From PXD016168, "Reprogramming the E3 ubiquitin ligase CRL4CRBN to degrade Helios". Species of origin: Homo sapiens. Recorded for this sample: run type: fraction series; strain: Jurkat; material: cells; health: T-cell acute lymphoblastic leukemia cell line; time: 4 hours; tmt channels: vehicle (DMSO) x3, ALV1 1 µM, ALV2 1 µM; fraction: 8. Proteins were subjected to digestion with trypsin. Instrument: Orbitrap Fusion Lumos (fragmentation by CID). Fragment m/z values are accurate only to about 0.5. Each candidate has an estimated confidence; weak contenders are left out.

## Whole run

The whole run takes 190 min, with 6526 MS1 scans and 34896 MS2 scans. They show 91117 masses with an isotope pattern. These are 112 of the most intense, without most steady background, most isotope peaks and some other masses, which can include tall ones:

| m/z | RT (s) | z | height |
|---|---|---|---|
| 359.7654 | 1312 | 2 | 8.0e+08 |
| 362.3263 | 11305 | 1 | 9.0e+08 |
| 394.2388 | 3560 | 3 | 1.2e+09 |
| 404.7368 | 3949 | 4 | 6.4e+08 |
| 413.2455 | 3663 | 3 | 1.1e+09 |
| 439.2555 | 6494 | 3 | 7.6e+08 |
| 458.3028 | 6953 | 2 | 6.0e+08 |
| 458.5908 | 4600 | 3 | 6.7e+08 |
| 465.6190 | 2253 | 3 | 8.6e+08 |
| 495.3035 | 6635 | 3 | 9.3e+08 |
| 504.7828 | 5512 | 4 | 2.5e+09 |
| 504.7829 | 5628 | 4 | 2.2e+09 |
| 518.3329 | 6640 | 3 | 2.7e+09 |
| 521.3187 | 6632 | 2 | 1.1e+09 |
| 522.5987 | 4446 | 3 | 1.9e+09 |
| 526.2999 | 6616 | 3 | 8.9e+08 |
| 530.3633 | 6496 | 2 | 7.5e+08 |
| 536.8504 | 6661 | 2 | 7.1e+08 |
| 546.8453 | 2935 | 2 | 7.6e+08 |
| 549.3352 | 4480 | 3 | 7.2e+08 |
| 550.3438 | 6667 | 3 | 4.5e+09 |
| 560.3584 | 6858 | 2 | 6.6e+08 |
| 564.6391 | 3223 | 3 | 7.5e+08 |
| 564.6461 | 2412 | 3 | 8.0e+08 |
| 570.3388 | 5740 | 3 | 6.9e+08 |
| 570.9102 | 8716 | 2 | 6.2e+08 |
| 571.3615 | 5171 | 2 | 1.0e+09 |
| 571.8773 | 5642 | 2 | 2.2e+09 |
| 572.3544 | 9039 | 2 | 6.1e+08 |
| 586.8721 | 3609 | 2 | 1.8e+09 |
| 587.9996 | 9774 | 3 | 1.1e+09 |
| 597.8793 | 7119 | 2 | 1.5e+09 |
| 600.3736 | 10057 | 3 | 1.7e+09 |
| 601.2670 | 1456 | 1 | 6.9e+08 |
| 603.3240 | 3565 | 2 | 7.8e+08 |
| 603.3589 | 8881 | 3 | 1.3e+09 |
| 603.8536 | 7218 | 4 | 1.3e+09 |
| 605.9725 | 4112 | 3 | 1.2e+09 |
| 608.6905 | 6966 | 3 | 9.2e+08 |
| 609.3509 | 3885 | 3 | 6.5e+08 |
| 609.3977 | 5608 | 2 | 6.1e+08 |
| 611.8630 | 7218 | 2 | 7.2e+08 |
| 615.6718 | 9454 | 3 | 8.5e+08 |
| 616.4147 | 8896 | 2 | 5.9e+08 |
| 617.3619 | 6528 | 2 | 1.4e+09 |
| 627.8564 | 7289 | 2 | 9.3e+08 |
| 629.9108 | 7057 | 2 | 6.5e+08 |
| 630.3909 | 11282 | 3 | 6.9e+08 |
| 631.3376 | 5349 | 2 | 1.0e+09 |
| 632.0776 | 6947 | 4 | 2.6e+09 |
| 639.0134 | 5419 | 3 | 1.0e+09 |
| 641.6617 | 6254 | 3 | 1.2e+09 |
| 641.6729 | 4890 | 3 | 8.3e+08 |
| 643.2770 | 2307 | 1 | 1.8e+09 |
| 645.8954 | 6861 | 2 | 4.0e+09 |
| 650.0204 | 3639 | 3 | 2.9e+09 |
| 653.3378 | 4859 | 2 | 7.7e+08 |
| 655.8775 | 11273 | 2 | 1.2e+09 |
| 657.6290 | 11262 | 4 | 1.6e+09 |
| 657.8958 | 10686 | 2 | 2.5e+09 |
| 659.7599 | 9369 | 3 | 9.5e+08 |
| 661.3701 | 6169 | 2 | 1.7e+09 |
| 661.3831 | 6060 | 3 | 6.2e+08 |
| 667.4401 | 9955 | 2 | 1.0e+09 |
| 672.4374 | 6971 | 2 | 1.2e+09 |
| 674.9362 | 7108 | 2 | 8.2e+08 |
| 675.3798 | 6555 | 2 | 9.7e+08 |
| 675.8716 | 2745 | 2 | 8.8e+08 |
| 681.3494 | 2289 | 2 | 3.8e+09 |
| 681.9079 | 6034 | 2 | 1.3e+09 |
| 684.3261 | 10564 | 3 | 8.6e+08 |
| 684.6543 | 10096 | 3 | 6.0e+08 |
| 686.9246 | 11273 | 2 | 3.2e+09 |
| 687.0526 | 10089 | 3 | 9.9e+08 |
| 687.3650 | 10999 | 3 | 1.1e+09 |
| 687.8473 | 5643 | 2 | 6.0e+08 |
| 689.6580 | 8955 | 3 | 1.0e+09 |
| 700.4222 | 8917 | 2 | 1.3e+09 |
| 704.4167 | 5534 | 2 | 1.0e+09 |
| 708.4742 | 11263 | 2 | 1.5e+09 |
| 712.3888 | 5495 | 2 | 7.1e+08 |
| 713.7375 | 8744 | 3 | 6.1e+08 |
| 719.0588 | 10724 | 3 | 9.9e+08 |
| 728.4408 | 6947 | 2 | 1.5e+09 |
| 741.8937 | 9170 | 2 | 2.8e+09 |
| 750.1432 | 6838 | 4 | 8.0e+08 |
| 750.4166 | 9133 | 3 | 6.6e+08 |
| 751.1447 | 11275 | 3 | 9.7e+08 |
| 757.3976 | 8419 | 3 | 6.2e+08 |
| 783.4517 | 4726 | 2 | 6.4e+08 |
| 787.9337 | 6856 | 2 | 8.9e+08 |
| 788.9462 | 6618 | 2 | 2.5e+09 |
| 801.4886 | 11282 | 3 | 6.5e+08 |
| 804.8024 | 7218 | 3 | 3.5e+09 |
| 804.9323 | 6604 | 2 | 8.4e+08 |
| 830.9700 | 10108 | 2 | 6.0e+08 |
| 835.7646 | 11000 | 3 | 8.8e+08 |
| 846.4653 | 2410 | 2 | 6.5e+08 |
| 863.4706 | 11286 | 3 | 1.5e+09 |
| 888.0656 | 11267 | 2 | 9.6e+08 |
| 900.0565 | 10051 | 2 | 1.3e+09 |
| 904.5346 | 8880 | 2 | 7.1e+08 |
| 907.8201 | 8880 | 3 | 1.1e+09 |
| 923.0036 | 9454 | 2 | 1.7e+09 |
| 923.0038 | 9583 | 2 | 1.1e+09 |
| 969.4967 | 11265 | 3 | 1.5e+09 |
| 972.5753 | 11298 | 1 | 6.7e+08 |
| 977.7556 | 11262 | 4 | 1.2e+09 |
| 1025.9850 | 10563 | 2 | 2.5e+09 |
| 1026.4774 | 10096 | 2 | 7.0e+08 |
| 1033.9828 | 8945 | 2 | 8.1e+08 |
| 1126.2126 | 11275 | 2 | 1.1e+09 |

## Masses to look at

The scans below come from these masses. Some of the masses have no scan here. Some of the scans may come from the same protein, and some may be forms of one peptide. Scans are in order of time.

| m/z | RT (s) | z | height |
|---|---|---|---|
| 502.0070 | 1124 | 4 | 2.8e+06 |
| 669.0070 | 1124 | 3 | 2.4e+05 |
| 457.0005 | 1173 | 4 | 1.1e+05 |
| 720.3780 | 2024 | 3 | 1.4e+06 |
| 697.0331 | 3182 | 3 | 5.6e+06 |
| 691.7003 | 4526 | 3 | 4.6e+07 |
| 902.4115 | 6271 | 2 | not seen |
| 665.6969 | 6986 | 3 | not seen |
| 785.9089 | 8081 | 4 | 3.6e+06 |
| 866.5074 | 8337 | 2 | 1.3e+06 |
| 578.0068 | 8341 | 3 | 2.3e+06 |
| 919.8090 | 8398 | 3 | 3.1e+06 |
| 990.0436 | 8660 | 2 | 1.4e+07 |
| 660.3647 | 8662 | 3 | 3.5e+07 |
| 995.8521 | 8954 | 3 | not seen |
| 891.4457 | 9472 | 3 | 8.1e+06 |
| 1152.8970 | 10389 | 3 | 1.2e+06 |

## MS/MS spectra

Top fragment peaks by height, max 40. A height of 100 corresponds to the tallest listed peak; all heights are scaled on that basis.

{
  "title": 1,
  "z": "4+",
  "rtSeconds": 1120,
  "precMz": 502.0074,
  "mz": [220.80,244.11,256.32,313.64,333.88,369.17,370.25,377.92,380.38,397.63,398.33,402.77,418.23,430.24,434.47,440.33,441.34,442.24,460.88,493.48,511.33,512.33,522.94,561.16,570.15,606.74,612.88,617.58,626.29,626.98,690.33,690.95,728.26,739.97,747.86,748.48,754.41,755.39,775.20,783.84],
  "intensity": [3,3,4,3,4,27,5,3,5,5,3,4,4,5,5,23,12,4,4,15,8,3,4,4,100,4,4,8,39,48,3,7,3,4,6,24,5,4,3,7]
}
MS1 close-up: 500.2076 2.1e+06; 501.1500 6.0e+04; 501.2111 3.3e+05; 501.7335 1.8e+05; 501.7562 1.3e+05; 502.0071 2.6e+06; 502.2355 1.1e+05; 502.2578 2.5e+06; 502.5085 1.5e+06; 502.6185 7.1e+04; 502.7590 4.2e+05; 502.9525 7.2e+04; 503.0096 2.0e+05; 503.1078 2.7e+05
Candidate sequences:
1) [+229.1629]-ALHDQSQELQDAAGHR (prob. 0.99)
Annotated peaks:
m/z 369.17: y3
m/z 440.33: y4
m/z 511.33: y5
m/z 626.29: y6
m/z 754.41: y7
m/z 434.47: y8²⁺
m/z 570.15: b8²⁺
m/z 493.48: y5-H2O
m/z 370.25: y3 iso1
m/z 512.33: y5 iso1

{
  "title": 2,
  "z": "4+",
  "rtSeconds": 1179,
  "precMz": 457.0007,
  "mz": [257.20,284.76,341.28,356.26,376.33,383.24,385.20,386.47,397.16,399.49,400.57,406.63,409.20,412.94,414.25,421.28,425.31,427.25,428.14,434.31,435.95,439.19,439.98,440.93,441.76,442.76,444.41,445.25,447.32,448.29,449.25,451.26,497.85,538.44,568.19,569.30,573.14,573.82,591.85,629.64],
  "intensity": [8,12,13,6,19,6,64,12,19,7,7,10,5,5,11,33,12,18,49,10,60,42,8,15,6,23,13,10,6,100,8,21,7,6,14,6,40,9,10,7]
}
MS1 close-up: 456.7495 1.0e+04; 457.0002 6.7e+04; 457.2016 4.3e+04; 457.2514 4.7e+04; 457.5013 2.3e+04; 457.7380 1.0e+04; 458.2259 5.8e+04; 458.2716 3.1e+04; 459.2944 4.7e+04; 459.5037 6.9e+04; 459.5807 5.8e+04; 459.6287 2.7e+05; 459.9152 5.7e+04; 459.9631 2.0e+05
Candidate sequences:
1) [+229.1629]-SNHISQEGVMHK[+229.1629] (prob. 0.95)
Annotated peaks:
m/z 376.33: y1
m/z 257.20: y2²⁺
m/z 573.14: y8²⁺
m/z 629.64: y9²⁺
m/z 568.19: b3
m/z 284.76: b3²⁺
m/z 341.28: b4²⁺
m/z 385.20: b5²⁺
m/z 569.30: b3 iso1

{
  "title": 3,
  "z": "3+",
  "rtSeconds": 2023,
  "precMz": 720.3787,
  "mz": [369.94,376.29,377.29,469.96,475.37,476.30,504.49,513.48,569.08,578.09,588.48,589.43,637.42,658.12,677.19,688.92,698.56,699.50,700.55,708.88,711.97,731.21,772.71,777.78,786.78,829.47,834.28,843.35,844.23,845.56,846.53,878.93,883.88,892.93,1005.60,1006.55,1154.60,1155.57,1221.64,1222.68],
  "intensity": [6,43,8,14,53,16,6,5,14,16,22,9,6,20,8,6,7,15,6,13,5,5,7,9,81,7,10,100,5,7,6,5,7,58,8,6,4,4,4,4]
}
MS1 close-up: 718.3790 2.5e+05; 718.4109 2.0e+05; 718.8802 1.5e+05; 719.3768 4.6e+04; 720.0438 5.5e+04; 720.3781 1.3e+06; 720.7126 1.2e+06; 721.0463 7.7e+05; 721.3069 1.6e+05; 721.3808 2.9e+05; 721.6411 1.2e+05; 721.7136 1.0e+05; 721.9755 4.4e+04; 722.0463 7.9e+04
Candidate sequences:
1) [+229.1629]-AAQHTAESEC[+57.0215]EQLVK[+229.1629] (prob. 0.99)
Annotated peaks:
m/z 376.29: y1
m/z 475.37: y2
m/z 588.48: y3
m/z 845.56: y5
m/z 1005.60: y6
m/z 1221.64: y8
m/z 637.42: b4
m/z 369.94: b5²⁺
m/z 469.96: b7²⁺
m/z 513.48: b8²⁺
m/z 1154.60: b9
m/z 578.09: b9²⁺
m/z 658.12: b10²⁺
m/z 786.78: b12²⁺
m/z 843.35: b13²⁺
m/z 698.56: y4-H2O
m/z 699.50: y4-NH3
m/z 569.08: b9-H2O²⁺
m/z 777.78: b12-H2O²⁺ or b12-NH3²⁺
m/z 834.28: b13-H2O²⁺ or b13-NH3²⁺
m/z 377.29: y1 iso1
m/z 476.30: y2 iso1
m/z 589.43: y3 iso1
m/z 700.55: y4-NH3 iso1
m/z 1006.55: y6 iso1
m/z 1222.68: y8 iso1

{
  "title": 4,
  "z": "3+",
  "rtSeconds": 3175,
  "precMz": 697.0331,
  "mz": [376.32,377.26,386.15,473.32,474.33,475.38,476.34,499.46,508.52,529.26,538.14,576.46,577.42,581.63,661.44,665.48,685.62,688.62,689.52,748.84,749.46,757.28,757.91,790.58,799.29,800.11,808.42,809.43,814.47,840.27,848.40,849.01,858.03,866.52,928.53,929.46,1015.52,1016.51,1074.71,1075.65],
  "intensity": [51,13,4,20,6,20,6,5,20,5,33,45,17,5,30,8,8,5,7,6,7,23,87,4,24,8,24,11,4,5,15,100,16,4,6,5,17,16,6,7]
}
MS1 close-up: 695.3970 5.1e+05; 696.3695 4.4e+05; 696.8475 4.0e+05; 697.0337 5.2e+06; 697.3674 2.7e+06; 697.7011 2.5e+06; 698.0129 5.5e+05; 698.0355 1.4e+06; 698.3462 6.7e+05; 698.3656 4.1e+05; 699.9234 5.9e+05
Candidate sequences:
1) [+229.1629]-ENPPM[+15.9949]NSPC[+57.0215]QITVK[+229.1629] (prob. 0.99)
Annotated peaks:
m/z 376.32: y1
m/z 475.38: y2
m/z 576.46: y3
m/z 689.52: y4
m/z 1074.71: y7
m/z 538.14: y7²⁺
m/z 581.63: y8²⁺
m/z 473.32: b2
m/z 814.47: b5
m/z 928.53: b6
m/z 1015.52: b7
m/z 508.52: b7²⁺
m/z 757.28: b11²⁺
m/z 499.46: b7-H2O²⁺
m/z 848.40: b13-H2O²⁺
m/z 377.26: y1 iso1
m/z 474.33: b2 iso1
m/z 476.34: y2 iso1
m/z 577.42: y3 iso1
m/z 929.46: b6 iso1

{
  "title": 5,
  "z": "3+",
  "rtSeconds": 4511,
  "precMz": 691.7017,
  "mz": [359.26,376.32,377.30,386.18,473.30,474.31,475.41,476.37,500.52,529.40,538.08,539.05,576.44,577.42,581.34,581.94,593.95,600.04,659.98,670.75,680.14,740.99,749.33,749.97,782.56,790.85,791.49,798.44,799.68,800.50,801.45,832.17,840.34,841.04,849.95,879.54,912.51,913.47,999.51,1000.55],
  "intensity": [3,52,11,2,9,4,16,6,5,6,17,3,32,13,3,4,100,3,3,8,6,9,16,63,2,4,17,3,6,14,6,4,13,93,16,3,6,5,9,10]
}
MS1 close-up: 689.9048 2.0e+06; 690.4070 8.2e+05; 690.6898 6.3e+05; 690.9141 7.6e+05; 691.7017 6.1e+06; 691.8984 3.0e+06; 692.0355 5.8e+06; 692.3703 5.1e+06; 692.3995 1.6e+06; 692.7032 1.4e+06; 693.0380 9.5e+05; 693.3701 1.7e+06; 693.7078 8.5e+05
Relative to scan 4, the neutral mass is about 15.99 Da lighter. The peaks in common include that scan's b2, y1, y2, y3, y7²⁺ and y8²⁺. Shifted by that mass, divided by the ion's charge: scan 4's b5 to 798.44, b6 to 912.51, b7 to 999.51, b7²⁺ to 500.52, b11²⁺ to 749.33.
Candidate sequences:
1) [+229.1629]-ENPPMNSPC[+57.0215]QITVK[+229.1629] (prob. 0.99)
Annotated peaks:
m/z 376.32: y1
m/z 475.41: y2
m/z 576.44: y3
m/z 538.08: y7²⁺
m/z 581.34: y8²⁺
m/z 473.30: b2
m/z 798.44: b5
m/z 912.51: b6
m/z 999.51: b7
m/z 500.52: b7²⁺
m/z 749.33: b11²⁺
m/z 377.30: y1 iso1
m/z 474.31: b2 iso1
m/z 476.37: y2 iso1
m/z 577.42: y3 iso1

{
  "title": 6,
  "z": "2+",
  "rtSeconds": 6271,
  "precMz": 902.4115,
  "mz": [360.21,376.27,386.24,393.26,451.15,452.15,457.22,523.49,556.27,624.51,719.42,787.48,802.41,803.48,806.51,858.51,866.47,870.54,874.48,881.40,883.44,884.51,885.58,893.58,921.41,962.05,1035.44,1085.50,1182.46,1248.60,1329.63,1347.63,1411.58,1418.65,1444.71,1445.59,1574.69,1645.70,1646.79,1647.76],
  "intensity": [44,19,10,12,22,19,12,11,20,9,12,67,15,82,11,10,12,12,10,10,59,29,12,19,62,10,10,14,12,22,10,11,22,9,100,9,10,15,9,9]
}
Candidate sequences:
1) [+229.1629]-YYYSDNFFDGQR (prob. 0.99)
Annotated peaks:
m/z 360.21: y3
m/z 883.44: y7
m/z 1085.50: y9
m/z 1248.60: y10
m/z 1411.58: y11
m/z 393.26: b1
m/z 556.27: b2
m/z 719.42: b3
m/z 806.51: b4
m/z 921.41: b5
m/z 1035.44: b6
m/z 1182.46: b7
m/z 1329.63: b8
m/z 1444.71: b9
m/z 457.22: y4-H2O
m/z 376.27: y6-H2O²⁺
m/z 866.47: y7-NH3
m/z 893.58: precursor-H2O²⁺
m/z 884.51: y7 iso1
m/z 1445.59: b9 iso1

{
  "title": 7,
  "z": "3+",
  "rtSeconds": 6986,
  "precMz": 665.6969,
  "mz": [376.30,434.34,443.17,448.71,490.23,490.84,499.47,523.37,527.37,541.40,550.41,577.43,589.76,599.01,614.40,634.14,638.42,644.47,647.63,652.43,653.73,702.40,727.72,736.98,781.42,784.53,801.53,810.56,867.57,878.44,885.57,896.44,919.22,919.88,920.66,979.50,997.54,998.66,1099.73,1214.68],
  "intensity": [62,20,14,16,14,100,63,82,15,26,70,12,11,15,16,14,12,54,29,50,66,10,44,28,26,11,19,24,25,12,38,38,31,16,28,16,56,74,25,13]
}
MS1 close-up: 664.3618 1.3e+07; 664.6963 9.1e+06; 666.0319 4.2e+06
Candidate sequences:
1) [+229.1629]-PSLSLGTITDEEM[+15.9949]K[+229.1629] (prob. 0.98)
Annotated peaks:
m/z 376.30: y1
m/z 523.37: y2
m/z 652.43: y3
m/z 781.42: y4
m/z 896.44: y5
m/z 448.71: y5²⁺
m/z 997.54: y6
m/z 527.37: b3
m/z 614.40: b4
m/z 784.53: b6
m/z 885.57: b7
m/z 443.17: b7²⁺
m/z 998.66: b8
m/z 1099.73: b9
m/z 550.41: b9²⁺
m/z 1214.68: b10
m/z 736.98: b12²⁺
m/z 810.56: b13²⁺
m/z 878.44: y5-H2O
m/z 979.50: y6-H2O
m/z 867.57: b7-H2O
m/z 434.34: b7-H2O²⁺
m/z 490.84: b8-H2O²⁺
m/z 541.40: b9-H2O²⁺
m/z 599.01: b10-H2O²⁺
m/z 801.53: b13-H2O²⁺
m/z 499.47: a3 or y6²⁺

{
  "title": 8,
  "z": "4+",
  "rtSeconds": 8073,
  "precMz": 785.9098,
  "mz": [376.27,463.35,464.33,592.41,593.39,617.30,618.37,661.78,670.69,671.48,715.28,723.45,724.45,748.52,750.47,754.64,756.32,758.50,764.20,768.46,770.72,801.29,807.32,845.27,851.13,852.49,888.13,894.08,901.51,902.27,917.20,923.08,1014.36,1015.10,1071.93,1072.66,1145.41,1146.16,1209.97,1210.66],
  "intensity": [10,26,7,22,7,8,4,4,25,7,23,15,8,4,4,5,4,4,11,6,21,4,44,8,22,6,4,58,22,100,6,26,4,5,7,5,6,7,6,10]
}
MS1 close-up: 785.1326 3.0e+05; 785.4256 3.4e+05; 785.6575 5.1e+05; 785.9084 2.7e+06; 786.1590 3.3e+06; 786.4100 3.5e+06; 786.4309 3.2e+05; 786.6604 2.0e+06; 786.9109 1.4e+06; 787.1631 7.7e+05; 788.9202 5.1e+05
Candidate sequences:
1) [+229.1629]-TANSHLSNLVLHGDIPQDFEMESK[+229.1629] (prob. 0.90)
Annotated peaks:
m/z 376.27: y1
m/z 463.35: y2
m/z 592.41: y3
m/z 723.45: y4
m/z 852.49: y5
m/z 845.27: b14²⁺
m/z 901.51: b15²⁺
m/z 1014.36: b17²⁺
m/z 1071.93: b18²⁺
m/z 1209.97: b20²⁺
m/z 670.69: y9²⁺ or b17-H2O³⁺
m/z 464.33: y2 iso1
m/z 593.39: y3 iso1
m/z 724.45: y4 iso1

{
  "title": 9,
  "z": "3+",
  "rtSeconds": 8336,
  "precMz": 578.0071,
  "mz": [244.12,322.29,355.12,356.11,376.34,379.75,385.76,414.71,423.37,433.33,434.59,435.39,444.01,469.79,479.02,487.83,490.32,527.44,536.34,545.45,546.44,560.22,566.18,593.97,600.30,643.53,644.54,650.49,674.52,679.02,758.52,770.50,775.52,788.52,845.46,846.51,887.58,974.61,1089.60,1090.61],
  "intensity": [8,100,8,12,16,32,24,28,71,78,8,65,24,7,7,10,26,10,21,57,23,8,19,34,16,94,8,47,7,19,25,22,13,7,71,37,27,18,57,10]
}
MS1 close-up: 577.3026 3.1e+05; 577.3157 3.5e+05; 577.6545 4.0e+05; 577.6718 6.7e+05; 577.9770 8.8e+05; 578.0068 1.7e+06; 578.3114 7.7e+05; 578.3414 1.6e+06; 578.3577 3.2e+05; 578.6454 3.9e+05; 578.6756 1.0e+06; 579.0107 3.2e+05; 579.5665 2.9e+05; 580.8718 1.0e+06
Candidate sequences:
1) [+229.1629]-LFPSTAQDPLGK[+229.1629] (prob. 0.99)
Annotated peaks:
m/z 376.34: y1
m/z 433.33: y2
m/z 546.44: y3
m/z 643.53: y4
m/z 322.29: y4²⁺
m/z 758.52: y5
m/z 379.75: y5²⁺
m/z 444.01: y6²⁺
m/z 490.32: b2
m/z 674.52: b4
m/z 775.52: b5
m/z 974.61: b7
m/z 487.83: b7²⁺
m/z 1089.60: b8
m/z 545.45: b8²⁺
m/z 593.97: b9²⁺
m/z 650.49: b10²⁺
m/z 679.02: b11²⁺
m/z 414.71: b6-H2O²⁺
m/z 479.02: b7-H2O²⁺
m/z 536.34: b8-H2O²⁺
m/z 644.54: y4 iso1
m/z 1090.61: b8 iso1

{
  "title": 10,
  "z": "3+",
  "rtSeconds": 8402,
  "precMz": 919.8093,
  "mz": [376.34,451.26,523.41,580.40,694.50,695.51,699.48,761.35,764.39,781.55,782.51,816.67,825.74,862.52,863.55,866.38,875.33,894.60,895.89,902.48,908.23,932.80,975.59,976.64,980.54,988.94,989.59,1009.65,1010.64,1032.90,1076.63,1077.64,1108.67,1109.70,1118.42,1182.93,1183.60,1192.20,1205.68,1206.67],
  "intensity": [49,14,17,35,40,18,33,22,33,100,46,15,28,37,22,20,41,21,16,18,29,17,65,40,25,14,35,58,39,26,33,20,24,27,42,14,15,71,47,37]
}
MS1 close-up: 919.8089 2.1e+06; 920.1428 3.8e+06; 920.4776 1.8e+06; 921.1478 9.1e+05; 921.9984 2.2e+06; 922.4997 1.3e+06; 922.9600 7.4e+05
Candidate sequences:
1) [+229.1629]-NLNGAYLTEGSNGEVDISNGFK[+229.1629] (prob. 0.99)
Annotated peaks:
m/z 376.34: y1
m/z 523.41: y2
m/z 580.40: y3
m/z 694.50: y4
m/z 781.55: y5
m/z 894.60: y6
m/z 1009.65: y7
m/z 1108.67: y8
m/z 699.48: b5
m/z 862.52: b6
m/z 975.59: b7
m/z 1076.63: b8
m/z 1205.68: b9
m/z 761.35: b13²⁺
m/z 825.74: b14²⁺
m/z 875.33: b15²⁺
m/z 932.80: b16²⁺
m/z 988.94: b17²⁺
m/z 1032.90: b18²⁺
m/z 1118.42: b20²⁺
m/z 816.67: b14-H2O²⁺
m/z 695.51: y4 iso1
m/z 782.51: y5 iso1
m/z 863.55: b6 iso1
m/z 976.64: b7 iso1
m/z 1010.64: y7 iso1
m/z 1077.64: b8 iso1
m/z 1206.67: b9 iso1

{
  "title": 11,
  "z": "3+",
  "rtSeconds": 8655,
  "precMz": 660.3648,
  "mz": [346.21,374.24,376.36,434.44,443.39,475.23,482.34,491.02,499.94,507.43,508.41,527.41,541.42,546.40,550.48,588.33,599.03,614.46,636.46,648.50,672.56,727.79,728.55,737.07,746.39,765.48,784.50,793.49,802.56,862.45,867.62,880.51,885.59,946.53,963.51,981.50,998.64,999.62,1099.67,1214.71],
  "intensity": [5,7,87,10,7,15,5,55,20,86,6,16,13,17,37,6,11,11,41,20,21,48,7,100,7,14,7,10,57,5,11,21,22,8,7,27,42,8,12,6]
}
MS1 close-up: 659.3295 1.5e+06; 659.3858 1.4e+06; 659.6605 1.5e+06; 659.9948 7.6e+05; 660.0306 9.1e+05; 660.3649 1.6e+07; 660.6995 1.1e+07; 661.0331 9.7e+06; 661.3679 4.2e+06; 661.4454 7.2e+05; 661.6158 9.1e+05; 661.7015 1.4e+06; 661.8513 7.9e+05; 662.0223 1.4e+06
Compared with scan 7, this peptide measures about 16.00 Da lighter. Recurring here: that scan's b7, b7²⁺, b8, b9, b9²⁺, b10, b12²⁺ and y1. Shifted by that mass, divided by the ion's charge: that scan's b13²⁺ to 802.56, y2 to 507.43, y3 to 636.46, y4 to 765.48, y5 to 880.51.
Candidate sequences:
1) [+229.1629]-PSLSLGTITDEEMK[+229.1629] (prob. 0.98)
Annotated peaks:
m/z 376.36: y1
m/z 507.43: y2
m/z 636.46: y3
m/z 765.48: y4
m/z 880.51: y5
m/z 981.50: y6
m/z 527.41: b3
m/z 614.46: b4
m/z 784.50: b6
m/z 885.59: b7
m/z 443.39: b7²⁺
m/z 998.64: b8
m/z 499.94: b8²⁺
m/z 1099.67: b9
m/z 550.48: b9²⁺
m/z 1214.71: b10
m/z 672.56: b11²⁺
m/z 737.07: b12²⁺
m/z 802.56: b13²⁺
m/z 862.45: y5-H2O
m/z 963.51: y6-H2O
m/z 867.62: b7-H2O
m/z 434.44: b7-H2O²⁺
m/z 491.02: b8-H2O²⁺
m/z 541.42: b9-H2O²⁺
m/z 793.49: b13-H2O²⁺
m/z 508.41: y2 iso1
m/z 999.62: b8 iso1

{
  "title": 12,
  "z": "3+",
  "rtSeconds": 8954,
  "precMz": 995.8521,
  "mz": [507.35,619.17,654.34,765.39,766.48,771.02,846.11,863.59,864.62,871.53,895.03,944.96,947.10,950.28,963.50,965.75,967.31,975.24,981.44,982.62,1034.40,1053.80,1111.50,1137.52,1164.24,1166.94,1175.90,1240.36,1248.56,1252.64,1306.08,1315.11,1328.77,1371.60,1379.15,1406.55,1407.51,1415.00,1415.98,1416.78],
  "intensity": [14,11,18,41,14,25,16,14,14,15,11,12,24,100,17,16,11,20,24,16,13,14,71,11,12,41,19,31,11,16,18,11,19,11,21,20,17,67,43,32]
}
Against scan 11, this peptide measures about 1006.46 Da heavier. Recurring here: that scan's y2, y4 and y6. Shifted by that mass, divided by the ion's charge: that scan's b9²⁺ to 1053.80 (b17²⁺ here), b11²⁺ to 1175.90 (b19²⁺ here), b12²⁺ to 1240.36 (b20²⁺ here), b13²⁺ to 1306.08 (b21²⁺ here).
Candidate sequences:
1) [+229.1629]-TC[+57.0215]YPLESRPSLSLGTITDEEMK[+229.1629] (prob. 0.99)
Annotated peaks:
m/z 507.35: y2
m/z 765.39: y4
m/z 981.44: y6
m/z 1252.64: y9
m/z 1166.94: y19²⁺
m/z 1248.56: y20²⁺
m/z 654.34: b3
m/z 864.62: b5
m/z 1053.80: b17²⁺
m/z 1111.50: b18²⁺
m/z 1175.90: b19²⁺
m/z 1240.36: b20²⁺
m/z 1306.08: b21²⁺
m/z 963.50: y6-H2O
m/z 619.17: b8²⁺ or y3-NH3
m/z 766.48: y4 iso1
m/z 982.62: y6 iso1

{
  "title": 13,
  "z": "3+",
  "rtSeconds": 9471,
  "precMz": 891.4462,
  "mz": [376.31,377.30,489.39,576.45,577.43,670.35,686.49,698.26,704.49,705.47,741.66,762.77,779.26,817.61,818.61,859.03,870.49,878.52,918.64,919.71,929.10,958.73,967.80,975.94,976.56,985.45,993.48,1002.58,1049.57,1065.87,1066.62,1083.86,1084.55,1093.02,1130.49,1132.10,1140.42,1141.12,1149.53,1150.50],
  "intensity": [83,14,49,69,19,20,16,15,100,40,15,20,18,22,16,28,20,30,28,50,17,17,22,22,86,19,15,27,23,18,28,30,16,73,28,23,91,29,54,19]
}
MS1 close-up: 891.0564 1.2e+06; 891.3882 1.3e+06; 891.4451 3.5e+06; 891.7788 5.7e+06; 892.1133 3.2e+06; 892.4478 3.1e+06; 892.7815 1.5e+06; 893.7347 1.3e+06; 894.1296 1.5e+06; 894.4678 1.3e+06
Candidate sequences:
1) DNLAQQSFNMEQANYTIQSLK[+229.1629] (prob. 0.99)
Annotated peaks:
m/z 376.31: y1
m/z 489.39: y2
m/z 576.45: y3
m/z 704.49: y4
m/z 817.61: y5
m/z 918.64: y6
m/z 698.26: y10²⁺
m/z 762.77: y11²⁺
m/z 958.73: y14²⁺
m/z 1130.49: y17²⁺
m/z 670.35: b6
m/z 1149.53: b10
m/z 686.49: y4-H2O
m/z 919.71: b16-H2O²⁺
m/z 975.94: b17-H2O²⁺
m/z 377.30: y1 iso1
m/z 577.43: y3 iso1
m/z 705.47: y4 iso1
m/z 1150.50: b10 iso1

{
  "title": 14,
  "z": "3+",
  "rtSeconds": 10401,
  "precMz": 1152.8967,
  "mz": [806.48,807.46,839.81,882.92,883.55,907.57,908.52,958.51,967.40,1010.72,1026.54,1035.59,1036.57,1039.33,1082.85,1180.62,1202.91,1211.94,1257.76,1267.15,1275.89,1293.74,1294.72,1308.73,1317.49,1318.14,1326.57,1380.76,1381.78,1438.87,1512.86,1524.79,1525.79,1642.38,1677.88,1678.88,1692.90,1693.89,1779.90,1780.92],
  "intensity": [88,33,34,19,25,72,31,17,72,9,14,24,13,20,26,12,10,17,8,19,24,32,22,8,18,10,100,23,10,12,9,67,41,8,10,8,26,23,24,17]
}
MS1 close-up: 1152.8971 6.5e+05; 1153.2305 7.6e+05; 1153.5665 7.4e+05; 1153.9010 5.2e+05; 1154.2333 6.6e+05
Candidate sequences:
1) [+229.1629]-VASSSSGNNFLSGSPASPM[+15.9949]GDILQTPQFQMR (prob. 0.90)
Annotated peaks:
m/z 806.48: y6
m/z 907.57: y7
m/z 1035.59: y8
m/z 1677.88: y14
m/z 839.81: y14²⁺
m/z 882.92: y15²⁺
m/z 967.40: y17²⁺
m/z 1010.72: y18²⁺
m/z 1039.33: y19²⁺
m/z 1082.85: y20²⁺
m/z 1180.62: b10
m/z 1293.74: b11
m/z 1380.76: b12
m/z 1524.79: b14
m/z 1692.90: b16
m/z 1779.90: b17
m/z 1211.94: b23²⁺
m/z 1275.89: b24²⁺
m/z 1438.87: b27²⁺
m/z 1326.57: y24²⁺ or b25²⁺
m/z 807.46: y6 iso1
m/z 908.52: y7 iso1
m/z 1036.57: y8 iso1
m/z 1294.72: b11 iso1
m/z 1381.78: b12 iso1
m/z 1525.79: b14 iso1
m/z 1678.88: y14 iso1
m/z 1693.89: b16 iso1
m/z 1780.92: b17 iso1

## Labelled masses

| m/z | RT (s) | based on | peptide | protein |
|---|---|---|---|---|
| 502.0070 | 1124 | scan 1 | [+229.1629]-ALHDQSQELQDAAGHR | HAUS5 |
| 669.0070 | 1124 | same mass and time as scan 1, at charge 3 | [+229.1629]-ALHDQSQELQDAAGHR | HAUS5 |
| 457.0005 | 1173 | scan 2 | [+229.1629]-SNHISQEGVMHK[+229.1629] | USP16 |
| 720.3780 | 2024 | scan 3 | [+229.1629]-AAQHTAESEC[+57.0215]EQLVK[+229.1629] | NUMA1 |
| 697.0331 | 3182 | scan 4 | [+229.1629]-ENPPM[+15.9949]NSPC[+57.0215]QITVK[+229.1629] | USP16 |
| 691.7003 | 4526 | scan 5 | [+229.1629]-ENPPMNSPC[+57.0215]QITVK[+229.1629] | USP16 |
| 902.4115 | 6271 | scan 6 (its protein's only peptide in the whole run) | [+229.1629]-YYYSDNFFDGQR | SAV1 (rests on one peptide) |
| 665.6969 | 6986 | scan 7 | [+229.1629]-PSLSLGTITDEEM[+15.9949]K[+229.1629] | NUMA1 |
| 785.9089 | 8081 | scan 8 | [+229.1629]-TANSHLSNLVLHGDIPQDFEMESK[+229.1629] | USP16 |
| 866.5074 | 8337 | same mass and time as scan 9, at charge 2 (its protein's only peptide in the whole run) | [+229.1629]-LFPSTAQDPLGK[+229.1629] | MLXIP (rests on one peptide) |
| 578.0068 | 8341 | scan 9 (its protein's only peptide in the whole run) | [+229.1629]-LFPSTAQDPLGK[+229.1629] | MLXIP (rests on one peptide) |
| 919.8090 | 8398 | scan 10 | [+229.1629]-NLNGAYLTEGSNGEVDISNGFK[+229.1629] | USP16 |
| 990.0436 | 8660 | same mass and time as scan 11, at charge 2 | [+229.1629]-PSLSLGTITDEEMK[+229.1629] | NUMA1 |
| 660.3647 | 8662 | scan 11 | [+229.1629]-PSLSLGTITDEEMK[+229.1629] | NUMA1 |
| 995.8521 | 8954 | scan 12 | [+229.1629]-TC[+57.0215]YPLESRPSLSLGTITDEEMK[+229.1629] | NUMA1 |
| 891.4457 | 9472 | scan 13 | DNLAQQSFNMEQANYTIQSLK[+229.1629] | CHMP5 |
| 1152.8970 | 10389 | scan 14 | [+229.1629]-VASSSSGNNFLSGSPASPM[+15.9949]GDILQTPQFQMR | NUMA1 |

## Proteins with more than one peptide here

- Scans 2, 4, 5, 8 and 10: 4 peptides of Ubiquitin carboxyl-terminal hydrolase 16 (USP16, Q9Y5T5). These scans cover residues 183-196, 495-506, 556-577 and 767-790 of its 823 residues.
- Scans 3, 7, 11, 12 and 14: 4 peptides of Nuclear mitotic apparatus protein 1 (NUMA1, Q14980). These scans cover residues 187-217, 794-808 and 1936-1957 of its 2115 residues.